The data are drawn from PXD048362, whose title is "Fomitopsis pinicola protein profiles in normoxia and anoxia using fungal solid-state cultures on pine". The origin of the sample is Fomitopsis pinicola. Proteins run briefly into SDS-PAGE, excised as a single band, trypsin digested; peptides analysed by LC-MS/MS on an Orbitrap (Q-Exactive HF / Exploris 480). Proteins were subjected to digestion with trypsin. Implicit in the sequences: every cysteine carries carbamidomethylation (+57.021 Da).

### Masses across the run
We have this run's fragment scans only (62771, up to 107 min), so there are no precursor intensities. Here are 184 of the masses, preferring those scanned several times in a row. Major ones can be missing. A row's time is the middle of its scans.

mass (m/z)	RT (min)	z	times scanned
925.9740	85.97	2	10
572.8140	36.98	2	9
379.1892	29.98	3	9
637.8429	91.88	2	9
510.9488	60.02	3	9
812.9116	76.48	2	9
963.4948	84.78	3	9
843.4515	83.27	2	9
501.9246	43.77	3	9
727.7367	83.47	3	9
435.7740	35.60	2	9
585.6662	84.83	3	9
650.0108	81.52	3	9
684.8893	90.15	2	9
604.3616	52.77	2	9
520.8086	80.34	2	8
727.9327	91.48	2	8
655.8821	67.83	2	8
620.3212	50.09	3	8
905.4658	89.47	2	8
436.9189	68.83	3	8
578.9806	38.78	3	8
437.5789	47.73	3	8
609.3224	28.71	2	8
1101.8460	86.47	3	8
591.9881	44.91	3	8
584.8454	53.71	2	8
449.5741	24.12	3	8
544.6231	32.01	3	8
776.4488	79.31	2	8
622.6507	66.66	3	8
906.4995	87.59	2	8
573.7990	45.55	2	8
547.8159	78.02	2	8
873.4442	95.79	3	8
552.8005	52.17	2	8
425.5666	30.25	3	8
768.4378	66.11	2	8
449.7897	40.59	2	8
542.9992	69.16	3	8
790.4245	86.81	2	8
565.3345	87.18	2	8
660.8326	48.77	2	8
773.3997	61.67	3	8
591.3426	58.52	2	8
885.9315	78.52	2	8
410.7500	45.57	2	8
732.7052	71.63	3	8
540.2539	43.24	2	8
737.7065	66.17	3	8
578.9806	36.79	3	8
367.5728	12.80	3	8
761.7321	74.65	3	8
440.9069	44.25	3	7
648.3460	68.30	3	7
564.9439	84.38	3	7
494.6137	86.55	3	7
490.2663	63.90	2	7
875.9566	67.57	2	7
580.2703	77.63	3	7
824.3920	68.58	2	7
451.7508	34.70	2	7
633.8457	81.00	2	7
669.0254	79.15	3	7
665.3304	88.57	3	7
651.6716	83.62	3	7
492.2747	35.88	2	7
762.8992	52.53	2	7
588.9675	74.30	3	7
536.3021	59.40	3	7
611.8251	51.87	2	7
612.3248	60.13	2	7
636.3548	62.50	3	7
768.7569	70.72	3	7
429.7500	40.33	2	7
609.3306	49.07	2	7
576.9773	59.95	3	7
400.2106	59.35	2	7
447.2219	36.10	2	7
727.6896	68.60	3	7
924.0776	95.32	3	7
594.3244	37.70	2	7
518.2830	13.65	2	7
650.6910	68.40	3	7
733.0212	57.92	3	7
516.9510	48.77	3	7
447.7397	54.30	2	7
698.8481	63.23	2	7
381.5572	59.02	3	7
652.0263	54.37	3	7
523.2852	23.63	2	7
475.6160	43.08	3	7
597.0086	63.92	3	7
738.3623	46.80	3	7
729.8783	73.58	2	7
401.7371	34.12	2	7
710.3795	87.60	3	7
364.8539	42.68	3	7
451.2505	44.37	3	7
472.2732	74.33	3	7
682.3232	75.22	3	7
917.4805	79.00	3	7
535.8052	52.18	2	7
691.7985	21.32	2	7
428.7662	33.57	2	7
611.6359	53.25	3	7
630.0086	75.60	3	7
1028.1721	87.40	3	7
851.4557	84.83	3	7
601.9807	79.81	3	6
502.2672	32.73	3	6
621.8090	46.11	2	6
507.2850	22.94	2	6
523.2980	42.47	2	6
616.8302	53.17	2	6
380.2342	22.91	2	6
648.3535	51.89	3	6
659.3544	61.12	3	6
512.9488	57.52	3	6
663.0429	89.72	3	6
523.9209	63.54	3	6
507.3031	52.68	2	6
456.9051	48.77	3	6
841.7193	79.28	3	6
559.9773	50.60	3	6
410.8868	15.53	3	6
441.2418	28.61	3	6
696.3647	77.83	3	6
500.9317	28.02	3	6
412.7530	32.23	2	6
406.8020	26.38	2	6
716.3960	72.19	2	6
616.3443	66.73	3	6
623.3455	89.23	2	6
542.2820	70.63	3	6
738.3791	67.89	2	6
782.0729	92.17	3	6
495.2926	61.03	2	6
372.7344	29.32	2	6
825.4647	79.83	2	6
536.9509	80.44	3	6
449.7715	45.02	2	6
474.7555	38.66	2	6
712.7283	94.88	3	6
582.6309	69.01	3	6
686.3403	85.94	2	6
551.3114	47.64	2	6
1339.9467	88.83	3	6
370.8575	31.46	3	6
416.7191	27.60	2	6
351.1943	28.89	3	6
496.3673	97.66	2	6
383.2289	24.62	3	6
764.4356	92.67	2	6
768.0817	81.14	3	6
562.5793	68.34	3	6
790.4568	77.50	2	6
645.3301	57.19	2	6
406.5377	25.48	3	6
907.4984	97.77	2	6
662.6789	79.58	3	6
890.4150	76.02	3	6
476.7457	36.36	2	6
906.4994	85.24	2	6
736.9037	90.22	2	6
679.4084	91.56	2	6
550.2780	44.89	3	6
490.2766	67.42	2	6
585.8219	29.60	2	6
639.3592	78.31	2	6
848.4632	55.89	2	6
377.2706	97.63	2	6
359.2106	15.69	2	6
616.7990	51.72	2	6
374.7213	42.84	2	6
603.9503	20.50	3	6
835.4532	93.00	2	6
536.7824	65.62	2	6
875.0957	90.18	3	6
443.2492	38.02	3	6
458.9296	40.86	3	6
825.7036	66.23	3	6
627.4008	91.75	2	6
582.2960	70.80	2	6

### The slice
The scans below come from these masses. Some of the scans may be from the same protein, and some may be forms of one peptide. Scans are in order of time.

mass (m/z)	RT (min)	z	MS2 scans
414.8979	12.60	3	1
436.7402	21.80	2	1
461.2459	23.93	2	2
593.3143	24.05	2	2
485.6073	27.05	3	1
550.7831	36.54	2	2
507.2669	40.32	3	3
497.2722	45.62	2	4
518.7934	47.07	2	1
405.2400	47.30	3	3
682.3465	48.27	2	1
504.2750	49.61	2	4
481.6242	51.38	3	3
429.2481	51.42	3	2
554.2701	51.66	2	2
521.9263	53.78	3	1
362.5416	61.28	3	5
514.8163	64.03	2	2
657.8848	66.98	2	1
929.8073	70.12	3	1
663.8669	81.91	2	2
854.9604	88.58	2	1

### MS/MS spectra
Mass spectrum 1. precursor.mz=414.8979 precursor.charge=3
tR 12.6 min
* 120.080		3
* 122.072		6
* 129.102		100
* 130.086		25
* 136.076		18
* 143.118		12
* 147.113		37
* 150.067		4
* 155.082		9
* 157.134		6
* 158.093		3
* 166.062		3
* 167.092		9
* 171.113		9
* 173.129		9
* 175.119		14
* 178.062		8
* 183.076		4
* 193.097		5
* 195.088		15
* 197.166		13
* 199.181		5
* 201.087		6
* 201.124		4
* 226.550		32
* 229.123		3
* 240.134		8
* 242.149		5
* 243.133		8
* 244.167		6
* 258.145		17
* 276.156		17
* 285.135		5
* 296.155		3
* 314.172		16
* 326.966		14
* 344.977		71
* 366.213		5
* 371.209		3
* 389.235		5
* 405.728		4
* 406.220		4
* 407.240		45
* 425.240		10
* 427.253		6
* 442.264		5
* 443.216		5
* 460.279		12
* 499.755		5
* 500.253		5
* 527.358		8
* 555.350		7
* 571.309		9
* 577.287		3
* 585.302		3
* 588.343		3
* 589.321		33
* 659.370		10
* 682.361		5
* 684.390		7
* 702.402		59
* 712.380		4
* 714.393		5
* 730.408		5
Matches: unassigned

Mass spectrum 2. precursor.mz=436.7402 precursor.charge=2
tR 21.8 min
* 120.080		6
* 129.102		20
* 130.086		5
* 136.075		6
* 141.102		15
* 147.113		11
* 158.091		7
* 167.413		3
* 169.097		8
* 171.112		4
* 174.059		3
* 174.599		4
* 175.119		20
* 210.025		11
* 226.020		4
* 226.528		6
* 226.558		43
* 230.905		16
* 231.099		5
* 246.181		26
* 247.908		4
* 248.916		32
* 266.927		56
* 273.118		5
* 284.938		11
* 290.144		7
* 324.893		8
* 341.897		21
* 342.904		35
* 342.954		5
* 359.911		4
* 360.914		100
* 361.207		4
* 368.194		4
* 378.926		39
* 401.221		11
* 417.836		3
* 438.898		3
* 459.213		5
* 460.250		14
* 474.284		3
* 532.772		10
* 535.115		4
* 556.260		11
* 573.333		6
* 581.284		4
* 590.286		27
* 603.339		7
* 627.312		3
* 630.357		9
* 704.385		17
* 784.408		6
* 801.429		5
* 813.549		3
Matches:
* APTEIDVK (confidence 0.99)
Protein: Caprin-1 dimerization domain-containing protein (FOMPIDRAFT_1163614, S8FEH1, Fomitopsis schrenkii)
Labelled peaks:
| m/z | ion |
|---|---|
| 246.181 | y_2 |
| 129.102 | y_1-H2O |
| 704.385 | y_6 |
| 141.102 | a_2 |
| 147.113 | y_1 |
| 401.221 | y_7(2+) |
| 169.097 | b_2 |
| 603.339 | y_5 |
| 784.408 | y_7-NH3 |
| 130.086 | y_1-NH3 |
| 801.429 | y_7 |
| 361.207 | y_3 |
| 474.284 | y_4 |

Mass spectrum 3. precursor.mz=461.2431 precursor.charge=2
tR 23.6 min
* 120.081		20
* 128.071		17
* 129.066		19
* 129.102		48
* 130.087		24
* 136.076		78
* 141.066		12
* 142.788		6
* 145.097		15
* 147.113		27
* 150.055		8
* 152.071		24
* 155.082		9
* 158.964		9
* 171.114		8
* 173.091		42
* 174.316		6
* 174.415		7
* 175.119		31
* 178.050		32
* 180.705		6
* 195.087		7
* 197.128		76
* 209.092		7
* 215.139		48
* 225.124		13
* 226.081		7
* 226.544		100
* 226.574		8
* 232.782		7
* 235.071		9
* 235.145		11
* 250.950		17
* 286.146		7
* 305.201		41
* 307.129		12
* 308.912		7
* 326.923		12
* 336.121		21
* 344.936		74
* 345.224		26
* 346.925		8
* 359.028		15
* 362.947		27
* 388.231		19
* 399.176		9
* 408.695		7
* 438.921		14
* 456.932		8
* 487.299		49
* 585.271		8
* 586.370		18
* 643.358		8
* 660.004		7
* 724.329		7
Matches:
* GDYVVAAAR (confidence 0.70)
Protein: NAD-binding protein (FOMPIDRAFT_146037, S8F2Q5, Fomitopsis schrenkii), if the peptide is right
Labelled peaks:
| m/z | ion |
|---|---|
| 136.076 | Y immonium |
| 487.299 | y_5 |
| 175.119 | y_1 |
| 336.121 | b_3 |
| 388.231 | y_4 |
| 586.370 | y_6 |

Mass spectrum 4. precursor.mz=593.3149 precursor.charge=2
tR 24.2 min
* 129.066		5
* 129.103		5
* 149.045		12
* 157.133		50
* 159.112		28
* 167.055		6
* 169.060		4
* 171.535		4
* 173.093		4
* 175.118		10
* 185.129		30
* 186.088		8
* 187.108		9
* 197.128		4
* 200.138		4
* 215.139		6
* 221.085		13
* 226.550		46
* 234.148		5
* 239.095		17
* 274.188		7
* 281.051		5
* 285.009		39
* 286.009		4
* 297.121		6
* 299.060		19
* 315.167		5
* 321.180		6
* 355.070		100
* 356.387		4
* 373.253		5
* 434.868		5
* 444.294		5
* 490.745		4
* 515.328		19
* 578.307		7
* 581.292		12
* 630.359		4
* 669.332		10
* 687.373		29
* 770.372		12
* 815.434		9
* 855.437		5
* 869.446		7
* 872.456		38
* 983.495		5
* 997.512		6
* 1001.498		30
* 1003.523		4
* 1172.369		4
Matches:
* ALEGQGDAAVVR (confidence 0.99)
Protein: Nucleolar protein 58 (FOMPIDRAFT_1159146, S8FXZ5, Fomitopsis schrenkii)
Labelled peaks:
| m/z | ion |
|---|---|
| 157.133 | a_2 |
| 872.456 | y_9 |
| 185.129 | b_2 |
| 1001.498 | y_10 |
| 687.373 | y_7 |
| 515.328 | y_5 |
| 175.118 | y_1 |
| 815.434 | y_8 |
| 274.188 | y_2 |
| 983.495 | y_10-H2O |
| 373.253 | y_3 |
| 855.437 | y_9-NH3 |
| 444.294 | y_4 |
| 630.359 | y_6 |

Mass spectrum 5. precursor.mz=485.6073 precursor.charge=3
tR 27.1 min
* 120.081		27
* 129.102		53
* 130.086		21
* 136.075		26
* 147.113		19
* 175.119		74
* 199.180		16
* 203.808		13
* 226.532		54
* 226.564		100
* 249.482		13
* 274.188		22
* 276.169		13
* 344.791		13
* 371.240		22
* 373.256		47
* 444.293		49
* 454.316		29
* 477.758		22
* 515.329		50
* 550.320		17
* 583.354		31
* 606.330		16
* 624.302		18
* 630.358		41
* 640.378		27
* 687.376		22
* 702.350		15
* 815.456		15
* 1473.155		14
Against scan 4, the neutral mass is about 269.18 Da heavier. Recurring here: scan 4's y_1, y_2, y_3, y_4, y_5, y_6 and y_7. Shifted by that mass: scan 4's b_2 to 454.316 (b_4 here).
Matches:
* LRALEGQGDAAVVR (confidence 0.99)
Protein: Nucleolar protein 58 (FOMPIDRAFT_1159146, S8FXZ5, Fomitopsis schrenkii)
Labelled peaks:
| m/z | ion |
|---|---|
| 175.119 | y_1 |
| 515.329 | y_5 |
| 444.293 | y_4 |
| 373.256 | y_3 |
| 630.358 | y_6 |
| 583.354 | b_5 |
| 454.316 | b_4 |
| 640.378 | b_6 |
| 687.376 | y_7 |
| 274.188 | y_2 |

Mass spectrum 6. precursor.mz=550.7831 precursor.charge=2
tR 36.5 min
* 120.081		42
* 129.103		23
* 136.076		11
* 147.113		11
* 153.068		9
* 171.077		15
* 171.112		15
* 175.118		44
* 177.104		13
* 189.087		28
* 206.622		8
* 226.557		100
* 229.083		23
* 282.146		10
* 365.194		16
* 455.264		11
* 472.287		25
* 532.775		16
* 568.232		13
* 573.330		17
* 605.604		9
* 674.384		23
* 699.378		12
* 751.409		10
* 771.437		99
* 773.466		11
Matches:
* (+42.01)-ADTPTTPTVR (confidence 0.99)
Protein: Caprin-1 dimerization domain-containing protein (FOMPIDRAFT_1163614, S8FEH1, Fomitopsis schrenkii)
Labelled peaks:
| m/z | ion |
|---|---|
| 771.437 | y_7 |
| 175.118 | y_1 |
| 472.287 | y_4 |
| 674.384 | y_6 |
| 229.083 | b_2 |
| 573.330 | y_5 |
| 455.264 | y_4-NH3 |

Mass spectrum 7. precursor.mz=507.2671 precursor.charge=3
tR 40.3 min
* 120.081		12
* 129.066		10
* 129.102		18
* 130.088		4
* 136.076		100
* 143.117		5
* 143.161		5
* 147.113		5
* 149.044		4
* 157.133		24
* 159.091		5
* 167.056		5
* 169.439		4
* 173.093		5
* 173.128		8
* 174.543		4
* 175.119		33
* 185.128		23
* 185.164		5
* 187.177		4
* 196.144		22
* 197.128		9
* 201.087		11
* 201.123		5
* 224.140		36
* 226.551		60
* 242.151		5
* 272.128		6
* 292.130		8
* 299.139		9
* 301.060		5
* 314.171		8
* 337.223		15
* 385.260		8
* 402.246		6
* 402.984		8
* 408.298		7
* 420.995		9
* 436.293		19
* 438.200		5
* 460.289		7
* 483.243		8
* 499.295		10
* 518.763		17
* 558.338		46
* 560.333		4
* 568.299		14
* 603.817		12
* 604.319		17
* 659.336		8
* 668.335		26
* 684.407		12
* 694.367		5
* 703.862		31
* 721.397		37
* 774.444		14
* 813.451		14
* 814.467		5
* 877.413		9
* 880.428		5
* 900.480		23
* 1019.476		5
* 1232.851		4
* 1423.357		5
Matches:
* LAEAVAAAEAEYRR (confidence 0.99)
Protein: Caprin-1 dimerization domain-containing protein (FOMPIDRAFT_1163614, S8FEH1, Fomitopsis schrenkii)
Labelled peaks:
| m/z | ion |
|---|---|
| 136.076 | Y immonium |
| 175.119 | y_1 |
| 703.862 | y_13(2+) |
| 668.335 | y_12(2+) |
| 157.133 | a_2 |
| 185.128 | b_2 |
| 518.763 | y_9(2+) |
| 604.319 | y_11(2+) M+1 |
| 568.299 | y_10(2+) |
| 603.817 | y_11(2+) |
| 877.413 | y_7-NH3 |
| 659.336 | y_12-H2O(2+) |
| 483.243 | y_8(2+) |
| 314.171 | b_3 |
| 694.367 | y_5 |
| 242.151 | AVA internal |
| 1019.476 | y_9-NH3 |

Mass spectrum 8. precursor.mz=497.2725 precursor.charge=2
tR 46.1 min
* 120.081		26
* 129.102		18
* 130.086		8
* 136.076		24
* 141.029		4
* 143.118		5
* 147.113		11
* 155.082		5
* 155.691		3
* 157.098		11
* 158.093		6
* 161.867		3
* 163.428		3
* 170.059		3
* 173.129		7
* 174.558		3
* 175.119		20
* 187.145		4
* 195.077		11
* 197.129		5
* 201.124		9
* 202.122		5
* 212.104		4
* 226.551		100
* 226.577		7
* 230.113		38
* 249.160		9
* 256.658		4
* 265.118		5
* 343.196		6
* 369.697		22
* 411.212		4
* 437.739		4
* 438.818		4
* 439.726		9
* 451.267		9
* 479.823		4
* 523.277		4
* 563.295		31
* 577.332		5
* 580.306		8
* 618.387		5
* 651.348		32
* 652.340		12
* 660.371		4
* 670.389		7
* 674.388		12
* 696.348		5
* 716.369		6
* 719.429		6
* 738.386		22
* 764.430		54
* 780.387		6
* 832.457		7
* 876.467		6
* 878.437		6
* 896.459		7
Matches:
* TQLAEYLR (confidence 0.99)
Protein: Nucleolar protein 58 (FOMPIDRAFT_1159146, S8FXZ5, Fomitopsis schrenkii)
Labelled peaks:
| m/z | ion |
|---|---|
| 764.430 | y_6 |
| 230.113 | b_2 |
| 651.348 | y_5 |
| 136.076 | Y immonium |
| 175.119 | y_1 |
| 451.267 | y_3 |
| 580.306 | y_4 |
| 158.093 | y_1-NH3 |
| 343.196 | b_3 |
| 202.122 | a_2 |
| 437.739 | y_7-H2O(2+) |
| 212.104 | b_2-H2O |

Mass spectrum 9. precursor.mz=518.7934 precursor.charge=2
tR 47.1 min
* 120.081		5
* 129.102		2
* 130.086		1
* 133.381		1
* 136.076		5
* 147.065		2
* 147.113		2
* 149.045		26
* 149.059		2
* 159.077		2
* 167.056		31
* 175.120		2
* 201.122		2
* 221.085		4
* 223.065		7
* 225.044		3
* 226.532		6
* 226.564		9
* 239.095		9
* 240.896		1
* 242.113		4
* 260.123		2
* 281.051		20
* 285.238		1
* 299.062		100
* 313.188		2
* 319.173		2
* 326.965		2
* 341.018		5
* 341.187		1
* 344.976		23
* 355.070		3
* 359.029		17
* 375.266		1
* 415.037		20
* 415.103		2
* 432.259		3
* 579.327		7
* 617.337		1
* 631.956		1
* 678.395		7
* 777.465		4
Matches:
* TGTVVFLGSR (confidence 0.90)
Protein: NAD-binding protein (FOMPIDRAFT_146037, S8F2Q5, Fomitopsis schrenkii)
Labelled peaks:
| m/z | ion |
|---|---|
| 678.395 | y_6 |
| 579.327 | y_5 |
| 120.081 | F immonium |
| 242.113 | b_3-H2O |
| 777.465 | y_7 |
| 432.259 | y_4 |
| 319.173 | y_3 |
| 260.123 | b_3 |
| 159.077 | b_2 |
| 175.120 | y_1 |
| 341.187 | b_4-H2O |

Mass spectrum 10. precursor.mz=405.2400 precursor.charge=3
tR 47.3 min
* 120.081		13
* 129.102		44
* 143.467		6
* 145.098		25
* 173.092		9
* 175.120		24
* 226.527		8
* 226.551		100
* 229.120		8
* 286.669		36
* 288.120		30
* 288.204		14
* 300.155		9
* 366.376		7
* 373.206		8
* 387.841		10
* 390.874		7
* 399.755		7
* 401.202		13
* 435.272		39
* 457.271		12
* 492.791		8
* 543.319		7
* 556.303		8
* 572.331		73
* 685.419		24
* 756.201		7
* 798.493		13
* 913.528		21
Matches:
* KTADLIHFLR (confidence 0.99)
Protein: Caprin-1 dimerization domain-containing protein (FOMPIDRAFT_1163614, S8FEH1, Fomitopsis schrenkii)
Labelled peaks:
| m/z | ion |
|---|---|
| 572.331 | y_4 |
| 435.272 | y_3 |
| 286.669 | y_4(2+) |
| 288.120 | TAD internal |
| 145.098 | TA-CO internal |
| 175.120 | y_1 |
| 685.419 | y_5 |
| 913.528 | y_7 |
| 288.204 | y_2 |
| 120.081 | F immonium |
| 401.202 | TADL internal |
| 798.493 | y_6 |
| 457.271 | y_7(2+) |
| 300.155 | ADL internal |
| 173.092 | TA internal |
| 492.791 | y_8(2+) |
| 229.120 | DL internal |
| 399.755 | y_6(2+) |
| 543.319 | y_9(2+) |

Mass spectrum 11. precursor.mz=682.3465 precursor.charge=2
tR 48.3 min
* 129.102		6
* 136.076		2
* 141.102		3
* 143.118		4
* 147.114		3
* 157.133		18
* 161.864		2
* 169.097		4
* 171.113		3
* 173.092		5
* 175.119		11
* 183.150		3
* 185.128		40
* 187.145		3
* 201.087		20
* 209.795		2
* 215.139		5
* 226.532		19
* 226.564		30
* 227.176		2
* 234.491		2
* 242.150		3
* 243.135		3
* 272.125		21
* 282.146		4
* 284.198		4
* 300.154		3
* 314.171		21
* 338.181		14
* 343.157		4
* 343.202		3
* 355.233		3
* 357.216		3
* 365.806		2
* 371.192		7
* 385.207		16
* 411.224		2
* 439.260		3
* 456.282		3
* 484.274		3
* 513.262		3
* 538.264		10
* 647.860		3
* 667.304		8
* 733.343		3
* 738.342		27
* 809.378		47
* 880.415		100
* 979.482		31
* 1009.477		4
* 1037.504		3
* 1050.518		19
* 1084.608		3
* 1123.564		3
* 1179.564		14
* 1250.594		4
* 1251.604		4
Against scan 7, the neutral mass is about 156.10 Da lighter. Recurring here: scan 7's b_2, b_3 and y_1. Moved by the same mass: that scan's y_5 to 538.264 (y_4 here).
Matches:
* LAEAVAAAEAEYR (confidence 0.99)
Protein: Caprin-1 dimerization domain-containing protein (FOMPIDRAFT_1163614, S8FEH1, Fomitopsis schrenkii)
Labelled peaks:
| m/z | ion |
|---|---|
| 880.415 | y_8 |
| 809.378 | y_7 |
| 185.128 | b_2 |
| 979.482 | y_9 |
| 738.342 | y_6 |
| 314.171 | b_3 |
| 272.125 | AEA internal |
| 201.087 | AE internal |
| 1050.518 | y_10 |
| 157.133 | a_2 |
| 385.207 | b_4 |
| 1179.564 | y_11 |
| 338.181 | y_2 |
| 175.119 | y_1 |
| 538.264 | y_4 |
| 667.304 | y_5 |
| 371.192 | AEAV internal |
| 173.092 | AE-CO internal |
| 1251.604 | y_12 M+1 |
| 143.118 | AV-CO internal |
| 282.146 | EAV-H2O internal |
| 1250.594 | y_12 |
| 171.113 | AV internal |
| 300.154 | EAV internal |
| 242.150 | AVA internal |
| 484.274 | b_5 |
| 456.282 | a_5 |
| 136.076 | Y immonium |

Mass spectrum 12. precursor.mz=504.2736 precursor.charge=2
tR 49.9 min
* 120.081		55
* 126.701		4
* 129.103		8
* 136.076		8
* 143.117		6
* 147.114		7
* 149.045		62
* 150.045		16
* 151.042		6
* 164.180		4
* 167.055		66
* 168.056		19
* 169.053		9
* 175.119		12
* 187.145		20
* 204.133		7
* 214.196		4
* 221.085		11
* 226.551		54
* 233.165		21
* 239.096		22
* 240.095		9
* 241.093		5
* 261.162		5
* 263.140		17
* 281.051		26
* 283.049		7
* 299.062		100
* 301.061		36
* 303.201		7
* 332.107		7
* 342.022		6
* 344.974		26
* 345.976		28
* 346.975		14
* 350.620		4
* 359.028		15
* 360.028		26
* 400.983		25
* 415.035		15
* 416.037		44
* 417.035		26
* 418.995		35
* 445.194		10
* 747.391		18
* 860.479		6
Matches:
* FLSDEIVGK (confidence 0.90)
Protein: Nucleolar protein 58 (FOMPIDRAFT_1159146, S8FXZ5, Fomitopsis schrenkii)
Labelled peaks:
| m/z | ion |
|---|---|
| 120.081 | F immonium |
| 233.165 | a_2 |
| 747.391 | y_7 |
| 129.103 | y_1-H2O |
| 303.201 | y_3 |
| 204.133 | y_2 |
| 147.114 | y_1 |
| 860.479 | y_8 |
| 261.162 | b_2 |

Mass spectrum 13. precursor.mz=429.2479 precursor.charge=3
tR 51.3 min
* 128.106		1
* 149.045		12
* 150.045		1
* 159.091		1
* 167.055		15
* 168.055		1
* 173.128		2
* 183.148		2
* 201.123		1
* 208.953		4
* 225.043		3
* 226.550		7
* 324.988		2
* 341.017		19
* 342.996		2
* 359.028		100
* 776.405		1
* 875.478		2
Matches:
* VTPIVDMLNKR (confidence 0.90)
Protein: Caprin-1 dimerization domain-containing protein (FOMPIDRAFT_1163614, S8FEH1, Fomitopsis schrenkii)
Labelled peaks:
| m/z | ion |
|---|---|
| 875.478 | y_7 |
| 173.128 | a_2 |
| 201.123 | b_2 |
| 776.405 | y_6 |

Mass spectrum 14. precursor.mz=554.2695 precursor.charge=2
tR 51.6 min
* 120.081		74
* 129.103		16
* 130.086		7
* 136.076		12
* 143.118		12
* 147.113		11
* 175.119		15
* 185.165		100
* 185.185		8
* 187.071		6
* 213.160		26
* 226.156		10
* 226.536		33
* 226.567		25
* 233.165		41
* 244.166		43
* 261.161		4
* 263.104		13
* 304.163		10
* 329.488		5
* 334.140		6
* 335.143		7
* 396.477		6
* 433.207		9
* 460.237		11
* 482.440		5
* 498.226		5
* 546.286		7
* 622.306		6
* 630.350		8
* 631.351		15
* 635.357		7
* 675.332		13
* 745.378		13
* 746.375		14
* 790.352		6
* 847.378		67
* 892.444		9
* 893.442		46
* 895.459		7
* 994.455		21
Matches:
* LFGDELEER (confidence 0.99)
Protein: Caprin-1 dimerization domain-containing protein (FOMPIDRAFT_1163614, S8FEH1, Fomitopsis schrenkii)
Labelled peaks:
| m/z | ion |
|---|---|
| 120.081 | F immonium |
| 847.378 | y_7 |
| 233.165 | a_2 |
| 994.455 | y_8 |
| 175.119 | y_1 |
| 675.332 | b_6 |
| 304.163 | y_2 |
| 433.207 | b_4 |
| 546.286 | y_4 |
| 790.352 | y_6 |
| 261.161 | b_2 |

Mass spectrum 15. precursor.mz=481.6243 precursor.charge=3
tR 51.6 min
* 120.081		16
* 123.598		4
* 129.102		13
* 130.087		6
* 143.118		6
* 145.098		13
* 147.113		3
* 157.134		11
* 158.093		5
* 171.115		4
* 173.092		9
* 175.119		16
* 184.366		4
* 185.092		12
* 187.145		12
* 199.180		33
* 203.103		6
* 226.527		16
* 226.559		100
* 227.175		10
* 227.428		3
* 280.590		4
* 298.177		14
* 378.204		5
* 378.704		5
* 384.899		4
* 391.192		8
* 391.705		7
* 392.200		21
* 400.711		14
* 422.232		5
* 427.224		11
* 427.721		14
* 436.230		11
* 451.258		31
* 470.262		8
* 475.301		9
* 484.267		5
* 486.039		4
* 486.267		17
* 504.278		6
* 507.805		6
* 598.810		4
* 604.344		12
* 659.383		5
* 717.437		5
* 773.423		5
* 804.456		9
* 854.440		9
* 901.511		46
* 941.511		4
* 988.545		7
Matches:
* LLTTLPSLEATRK (confidence 0.99)
Protein: Caprin-1 dimerization domain-containing protein (FOMPIDRAFT_1163614, S8FEH1, Fomitopsis schrenkii)
Labelled peaks:
| m/z | ion |
|---|---|
| 901.511 | y_8 |
| 199.180 | a_2 |
| 451.258 | y_8(2+) |
| 298.177 | LPS internal |
| 129.102 | y_1-H2O |
| 604.344 | y_5 |
| 227.175 | b_2 |
| 475.301 | y_4 |
| 804.456 | y_7 |
| 507.805 | y_9(2+) |
| 130.087 | y_1-NH3 |
| 717.437 | y_6 |
| 147.113 | y_1 |

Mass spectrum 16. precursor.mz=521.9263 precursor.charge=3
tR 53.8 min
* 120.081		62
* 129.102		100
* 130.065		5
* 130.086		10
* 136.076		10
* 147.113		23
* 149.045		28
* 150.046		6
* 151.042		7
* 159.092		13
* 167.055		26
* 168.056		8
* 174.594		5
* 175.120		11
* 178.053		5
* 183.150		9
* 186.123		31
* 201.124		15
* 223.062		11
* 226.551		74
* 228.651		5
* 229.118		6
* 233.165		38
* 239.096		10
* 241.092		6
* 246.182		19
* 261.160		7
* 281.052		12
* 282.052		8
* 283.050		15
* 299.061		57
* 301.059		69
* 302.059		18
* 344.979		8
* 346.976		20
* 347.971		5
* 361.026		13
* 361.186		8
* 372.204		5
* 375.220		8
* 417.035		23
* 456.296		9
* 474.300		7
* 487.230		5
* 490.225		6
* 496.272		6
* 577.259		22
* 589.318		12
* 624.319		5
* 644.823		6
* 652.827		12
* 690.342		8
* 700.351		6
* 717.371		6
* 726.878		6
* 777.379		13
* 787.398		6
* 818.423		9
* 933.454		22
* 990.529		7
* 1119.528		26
Matches:
* DLSKFDAPLSEADR (confidence 0.99)
Protein: NAD-binding protein (FOMPIDRAFT_146037, S8F2Q5, Fomitopsis schrenkii)
Labelled peaks:
| m/z | ion |
|---|---|
| 120.081 | F immonium |
| 577.259 | y_5 |
| 201.124 | a_2 |
| 777.379 | b_7 |
| 175.120 | y_1 |
| 361.186 | y_3 |
| 690.342 | y_6 |
| 490.225 | y_4 |
| 787.398 | y_7 |
| 229.118 | b_2 |
| 487.230 | y_9(2+) |

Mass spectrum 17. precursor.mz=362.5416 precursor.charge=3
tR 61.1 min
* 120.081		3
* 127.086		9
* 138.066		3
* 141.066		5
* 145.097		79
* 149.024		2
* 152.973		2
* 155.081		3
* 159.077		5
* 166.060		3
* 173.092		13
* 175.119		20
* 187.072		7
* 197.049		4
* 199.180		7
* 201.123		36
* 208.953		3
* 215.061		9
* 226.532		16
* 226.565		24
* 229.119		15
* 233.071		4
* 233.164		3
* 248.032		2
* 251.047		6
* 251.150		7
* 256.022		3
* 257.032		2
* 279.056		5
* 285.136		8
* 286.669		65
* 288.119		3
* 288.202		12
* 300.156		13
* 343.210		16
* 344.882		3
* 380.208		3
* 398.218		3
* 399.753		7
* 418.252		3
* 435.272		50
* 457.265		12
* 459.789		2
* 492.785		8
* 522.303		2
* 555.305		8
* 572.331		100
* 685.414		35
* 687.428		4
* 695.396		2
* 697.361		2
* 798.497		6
Against scan 10, the neutral mass is about 128.10 Da lighter. The peaks in common include that scan's y_3, y_4, y_4(2+), y_5, y_6, y_6(2+), y_7(2+) and y_8(2+).
Matches:
* TADLIHFLR (confidence 0.99)
Protein: Caprin-1 dimerization domain-containing protein (FOMPIDRAFT_1163614, S8FEH1, Fomitopsis schrenkii)
Labelled peaks:
| m/z | ion |
|---|---|
| 572.331 | y_4 |
| 145.097 | a_2 |
| 286.669 | y_4(2+) |
| 435.272 | y_3 |
| 201.123 | DL-CO internal |
| 685.414 | y_5 |
| 175.119 | y_1 |
| 343.210 | y_5(2+) |
| 229.119 | DL internal |
| 300.156 | ADL internal |
| 173.092 | b_2 |
| 457.265 | y_7(2+) |
| 288.202 | y_2 |
| 555.305 | y_4-NH3 |
| 285.136 | HF internal |
| 492.785 | y_8(2+) |
| 187.072 | AD internal |
| 399.753 | y_6(2+) |
| 251.150 | IH internal |
| 798.497 | y_6 |
| 159.077 | AD-CO internal |
| 288.119 | b_3 |
| 155.081 | b_2-H2O |
| 398.218 | IHF internal |
| 120.081 | F immonium |

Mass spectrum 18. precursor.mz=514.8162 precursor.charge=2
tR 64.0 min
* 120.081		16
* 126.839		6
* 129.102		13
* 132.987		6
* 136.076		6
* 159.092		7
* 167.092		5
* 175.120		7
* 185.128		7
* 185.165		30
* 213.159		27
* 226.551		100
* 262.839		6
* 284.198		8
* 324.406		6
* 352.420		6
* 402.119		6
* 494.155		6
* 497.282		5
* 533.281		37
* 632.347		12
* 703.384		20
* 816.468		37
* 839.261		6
Matches:
* VIIAVPGGFR (confidence 0.95)
Protein: NAD-binding protein (FOMPIDRAFT_146037, S8F2Q5, Fomitopsis schrenkii)
Labelled peaks:
| m/z | ion |
|---|---|
| 816.468 | y_8 |
| 533.281 | y_5 |
| 185.165 | a_2 |
| 213.159 | b_2 |
| 703.384 | y_7 |
| 120.081 | F immonium |
| 632.347 | y_6 |
| 284.198 | IAV internal |
| 185.128 | IA internal |
| 175.120 | y_1 |

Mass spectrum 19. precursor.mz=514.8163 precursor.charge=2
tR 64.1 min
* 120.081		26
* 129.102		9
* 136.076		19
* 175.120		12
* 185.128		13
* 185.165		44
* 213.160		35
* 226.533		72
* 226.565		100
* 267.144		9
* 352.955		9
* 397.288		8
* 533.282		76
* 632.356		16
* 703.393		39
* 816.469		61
The same precursor as scan 18 and at about the same time. The peaks in common include scan 18's b_2, y_1, y_5, y_6, y_7 and y_8.
Matches:
* VIIAVPGGFR (confidence 0.95)
Protein: NAD-binding protein (FOMPIDRAFT_146037, S8F2Q5, Fomitopsis schrenkii)
Labelled peaks:
| m/z | ion |
|---|---|
| 533.282 | y_5 |
| 816.469 | y_8 |
| 185.165 | a_2 |
| 703.393 | y_7 |
| 213.160 | b_2 |
| 120.081 | F immonium |
| 632.356 | y_6 |
| 185.128 | IA internal |
| 175.120 | y_1 |
| 267.144 | y_5(2+) |
| 397.288 | b_4 |

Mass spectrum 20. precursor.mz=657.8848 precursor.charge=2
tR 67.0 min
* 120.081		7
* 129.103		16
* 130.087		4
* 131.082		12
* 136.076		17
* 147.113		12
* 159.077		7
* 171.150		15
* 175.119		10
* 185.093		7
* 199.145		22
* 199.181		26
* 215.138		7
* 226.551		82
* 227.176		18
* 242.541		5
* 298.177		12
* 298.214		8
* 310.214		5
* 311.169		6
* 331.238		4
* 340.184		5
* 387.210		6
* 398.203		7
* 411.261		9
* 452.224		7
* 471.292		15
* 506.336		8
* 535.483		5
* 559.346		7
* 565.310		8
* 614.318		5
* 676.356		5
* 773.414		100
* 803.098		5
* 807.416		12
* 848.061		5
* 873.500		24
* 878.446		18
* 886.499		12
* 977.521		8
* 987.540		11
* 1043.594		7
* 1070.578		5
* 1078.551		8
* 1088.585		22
Against scan 15, the neutral mass is about 128.10 Da lighter. The peaks in common include scan 15's b_2. Moved by the same mass, divided by the ion's charge: that scan's y_7 to 676.356 (y_6 here), y_8 to 773.414 (y_7 here), y_8(2+) to 387.210 (y_7(2+) here).
Matches:
* LLTTLPSLEATR (confidence 0.99)
Protein: Caprin-1 dimerization domain-containing protein (FOMPIDRAFT_1163614, S8FEH1, Fomitopsis schrenkii)
Labelled peaks:
| m/z | ion |
|---|---|
| 773.414 | y_7 |
| 199.181 | a_2 |
| 1088.585 | y_10 |
| 227.176 | b_2 |
| 886.499 | y_8 |
| 298.177 | LPS internal |
| 987.540 | y_9 |
| 175.119 | y_1 |
| 411.261 | b_4-H2O |
| 387.210 | y_7(2+) |
| 310.214 | b_3-H2O |
| 676.356 | y_6 |
| 1070.578 | y_10-H2O |
Probable second peptide in the scan: VVVVGAGSGGLTVANQIYNR (3+), giving b_2 199.145, b_3 298.214, y_3 452.224, y_4 565.310, y_7 878.446, y_8 977.521

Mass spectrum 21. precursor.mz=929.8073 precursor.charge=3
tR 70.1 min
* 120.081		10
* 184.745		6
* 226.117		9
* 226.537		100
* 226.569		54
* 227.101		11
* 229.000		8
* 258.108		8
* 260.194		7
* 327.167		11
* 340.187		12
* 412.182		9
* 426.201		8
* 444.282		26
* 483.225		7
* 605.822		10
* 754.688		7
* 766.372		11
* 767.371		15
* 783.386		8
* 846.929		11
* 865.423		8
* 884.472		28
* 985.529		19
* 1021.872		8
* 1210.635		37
Matches:
* EGSVAPELIAQPEGQAPQTPVEDPSLK (confidence 0.90)
Protein: Caprin-1 dimerization domain-containing protein (FOMPIDRAFT_1163614, S8FEH1, Fomitopsis schrenkii)
Labelled peaks:
| m/z | ion |
|---|---|
| 1210.635 | y_11 |
| 884.472 | y_8 |
| 444.282 | y_4 |
| 985.529 | y_9 |
| 340.187 | PEL internal |
| 846.929 | y_16(2+) |
| 327.167 | PQT internal |
| 605.822 | y_11(2+) |
| 412.182 | QPEG internal |
| 783.386 | b_8 |
| 426.201 | b_5-H2O |
| 260.194 | y_2 |

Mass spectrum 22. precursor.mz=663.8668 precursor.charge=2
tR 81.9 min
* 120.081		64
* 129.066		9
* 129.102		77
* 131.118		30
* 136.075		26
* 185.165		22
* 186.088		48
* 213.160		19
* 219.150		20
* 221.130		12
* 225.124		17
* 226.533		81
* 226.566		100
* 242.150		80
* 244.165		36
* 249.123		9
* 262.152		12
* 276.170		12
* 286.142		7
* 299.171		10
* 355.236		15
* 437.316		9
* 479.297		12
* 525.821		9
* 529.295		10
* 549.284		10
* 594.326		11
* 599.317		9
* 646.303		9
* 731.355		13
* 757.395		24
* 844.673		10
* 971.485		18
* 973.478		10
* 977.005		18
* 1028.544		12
Matches:
* GQLASLLDGLDPK (confidence 0.90)
Protein: Nucleolar protein 58 (FOMPIDRAFT_1159146, S8FXZ5, Fomitopsis schrenkii)
Labelled peaks:
| m/z | ion |
|---|---|
| 129.102 | y_1-H2O |
| 186.088 | b_2 |
| 244.165 | y_2 |
| 757.395 | y_7 |
| 1028.544 | y_10 |
| 529.295 | y_5 |
| 299.171 | b_3 |

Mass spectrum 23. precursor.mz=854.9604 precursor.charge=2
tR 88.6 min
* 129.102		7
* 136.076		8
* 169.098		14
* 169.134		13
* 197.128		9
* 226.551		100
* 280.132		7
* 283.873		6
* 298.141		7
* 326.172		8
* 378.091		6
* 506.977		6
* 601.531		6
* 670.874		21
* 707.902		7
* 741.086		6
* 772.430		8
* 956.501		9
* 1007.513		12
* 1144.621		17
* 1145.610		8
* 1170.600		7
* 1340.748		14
Matches:
* EAPAPVESALQAALDVK (confidence 0.60)
Protein: Nucleolar protein 58 (FOMPIDRAFT_1159146, S8FXZ5, Fomitopsis schrenkii), if the peptide is right
Labelled peaks:
| m/z | ion |
|---|---|
| 670.874 | y_13(2+) |
| 1144.621 | y_11 |
| 1340.748 | y_13 |
| 326.172 | PVE internal |
| 280.132 | b_3-H2O |
| 298.141 | b_3 |
| 129.102 | y_1-H2O |

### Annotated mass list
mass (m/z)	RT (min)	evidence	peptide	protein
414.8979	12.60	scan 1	unknown	-
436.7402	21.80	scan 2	APTEIDVK	Caprin-1 dimerization domain-containing protein (S8FEH1)
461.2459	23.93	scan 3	GDYVVAAAR (uncertain)	NAD-binding protein (S8F2Q5), if the peptide is right
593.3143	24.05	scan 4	ALEGQGDAAVVR	Nucleolar protein 58 (S8FXZ5)
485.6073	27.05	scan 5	LRALEGQGDAAVVR	Nucleolar protein 58 (S8FXZ5)
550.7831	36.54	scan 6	(+42.01)-ADTPTTPTVR	Caprin-1 dimerization domain-containing protein (S8FEH1)
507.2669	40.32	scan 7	LAEAVAAAEAEYRR	Caprin-1 dimerization domain-containing protein (S8FEH1)
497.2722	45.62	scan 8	TQLAEYLR	Nucleolar protein 58 (S8FXZ5)
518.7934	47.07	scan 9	TGTVVFLGSR	NAD-binding protein (S8F2Q5)
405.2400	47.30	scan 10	KTADLIHFLR	Caprin-1 dimerization domain-containing protein (S8FEH1)
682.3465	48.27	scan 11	LAEAVAAAEAEYR	Caprin-1 dimerization domain-containing protein (S8FEH1)
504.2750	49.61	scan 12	FLSDEIVGK	Nucleolar protein 58 (S8FXZ5)
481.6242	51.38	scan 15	LLTTLPSLEATRK	Caprin-1 dimerization domain-containing protein (S8FEH1)
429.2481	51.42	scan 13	VTPIVDMLNKR	Caprin-1 dimerization domain-containing protein (S8FEH1)
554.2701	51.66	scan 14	LFGDELEER	Caprin-1 dimerization domain-containing protein (S8FEH1)
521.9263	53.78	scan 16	DLSKFDAPLSEADR	NAD-binding protein (S8F2Q5)
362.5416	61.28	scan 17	TADLIHFLR	Caprin-1 dimerization domain-containing protein (S8FEH1)
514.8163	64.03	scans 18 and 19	VIIAVPGGFR	NAD-binding protein (S8F2Q5)
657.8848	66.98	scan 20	LLTTLPSLEATR	Caprin-1 dimerization domain-containing protein (S8FEH1)
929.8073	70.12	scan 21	EGSVAPELIAQPEGQAPQTPVEDPSLK	Caprin-1 dimerization domain-containing protein (S8FEH1)
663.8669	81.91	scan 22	GQLASLLDGLDPK	Nucleolar protein 58 (S8FXZ5)
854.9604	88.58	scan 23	EAPAPVESALQAALDVK (uncertain)	Nucleolar protein 58 (S8FXZ5), if the peptide is right

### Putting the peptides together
- Scans 2, 6, 7, 10, 11, 13, 14, 15, 17, 20 and 21: 11 peptides of Caprin-1 dimerization domain-containing protein (FOMPIDRAFT_1163614, S8FEH1, Fomitopsis schrenkii). These scans cover residues 2-11, 57-102, 131-143, 178-201 and 232-240 of its 612 residues.
- Scans 4, 5, 8, 12 and 22: 5 peptides of Nucleolar protein 58 (FOMPIDRAFT_1159146, S8FXZ5, Fomitopsis schrenkii). These scans cover residues 74-82, 122-134, 270-277 and 402-415 of its 570 residues. Scan 23 may belong here too.
- Scans 9, 16, 18 and 19: 3 peptides of NAD-binding protein (FOMPIDRAFT_146037, S8F2Q5, Fomitopsis schrenkii). These scans cover residues 42-55, 136-145 and 183-192 of its 303 residues. Scan 3 may belong here too.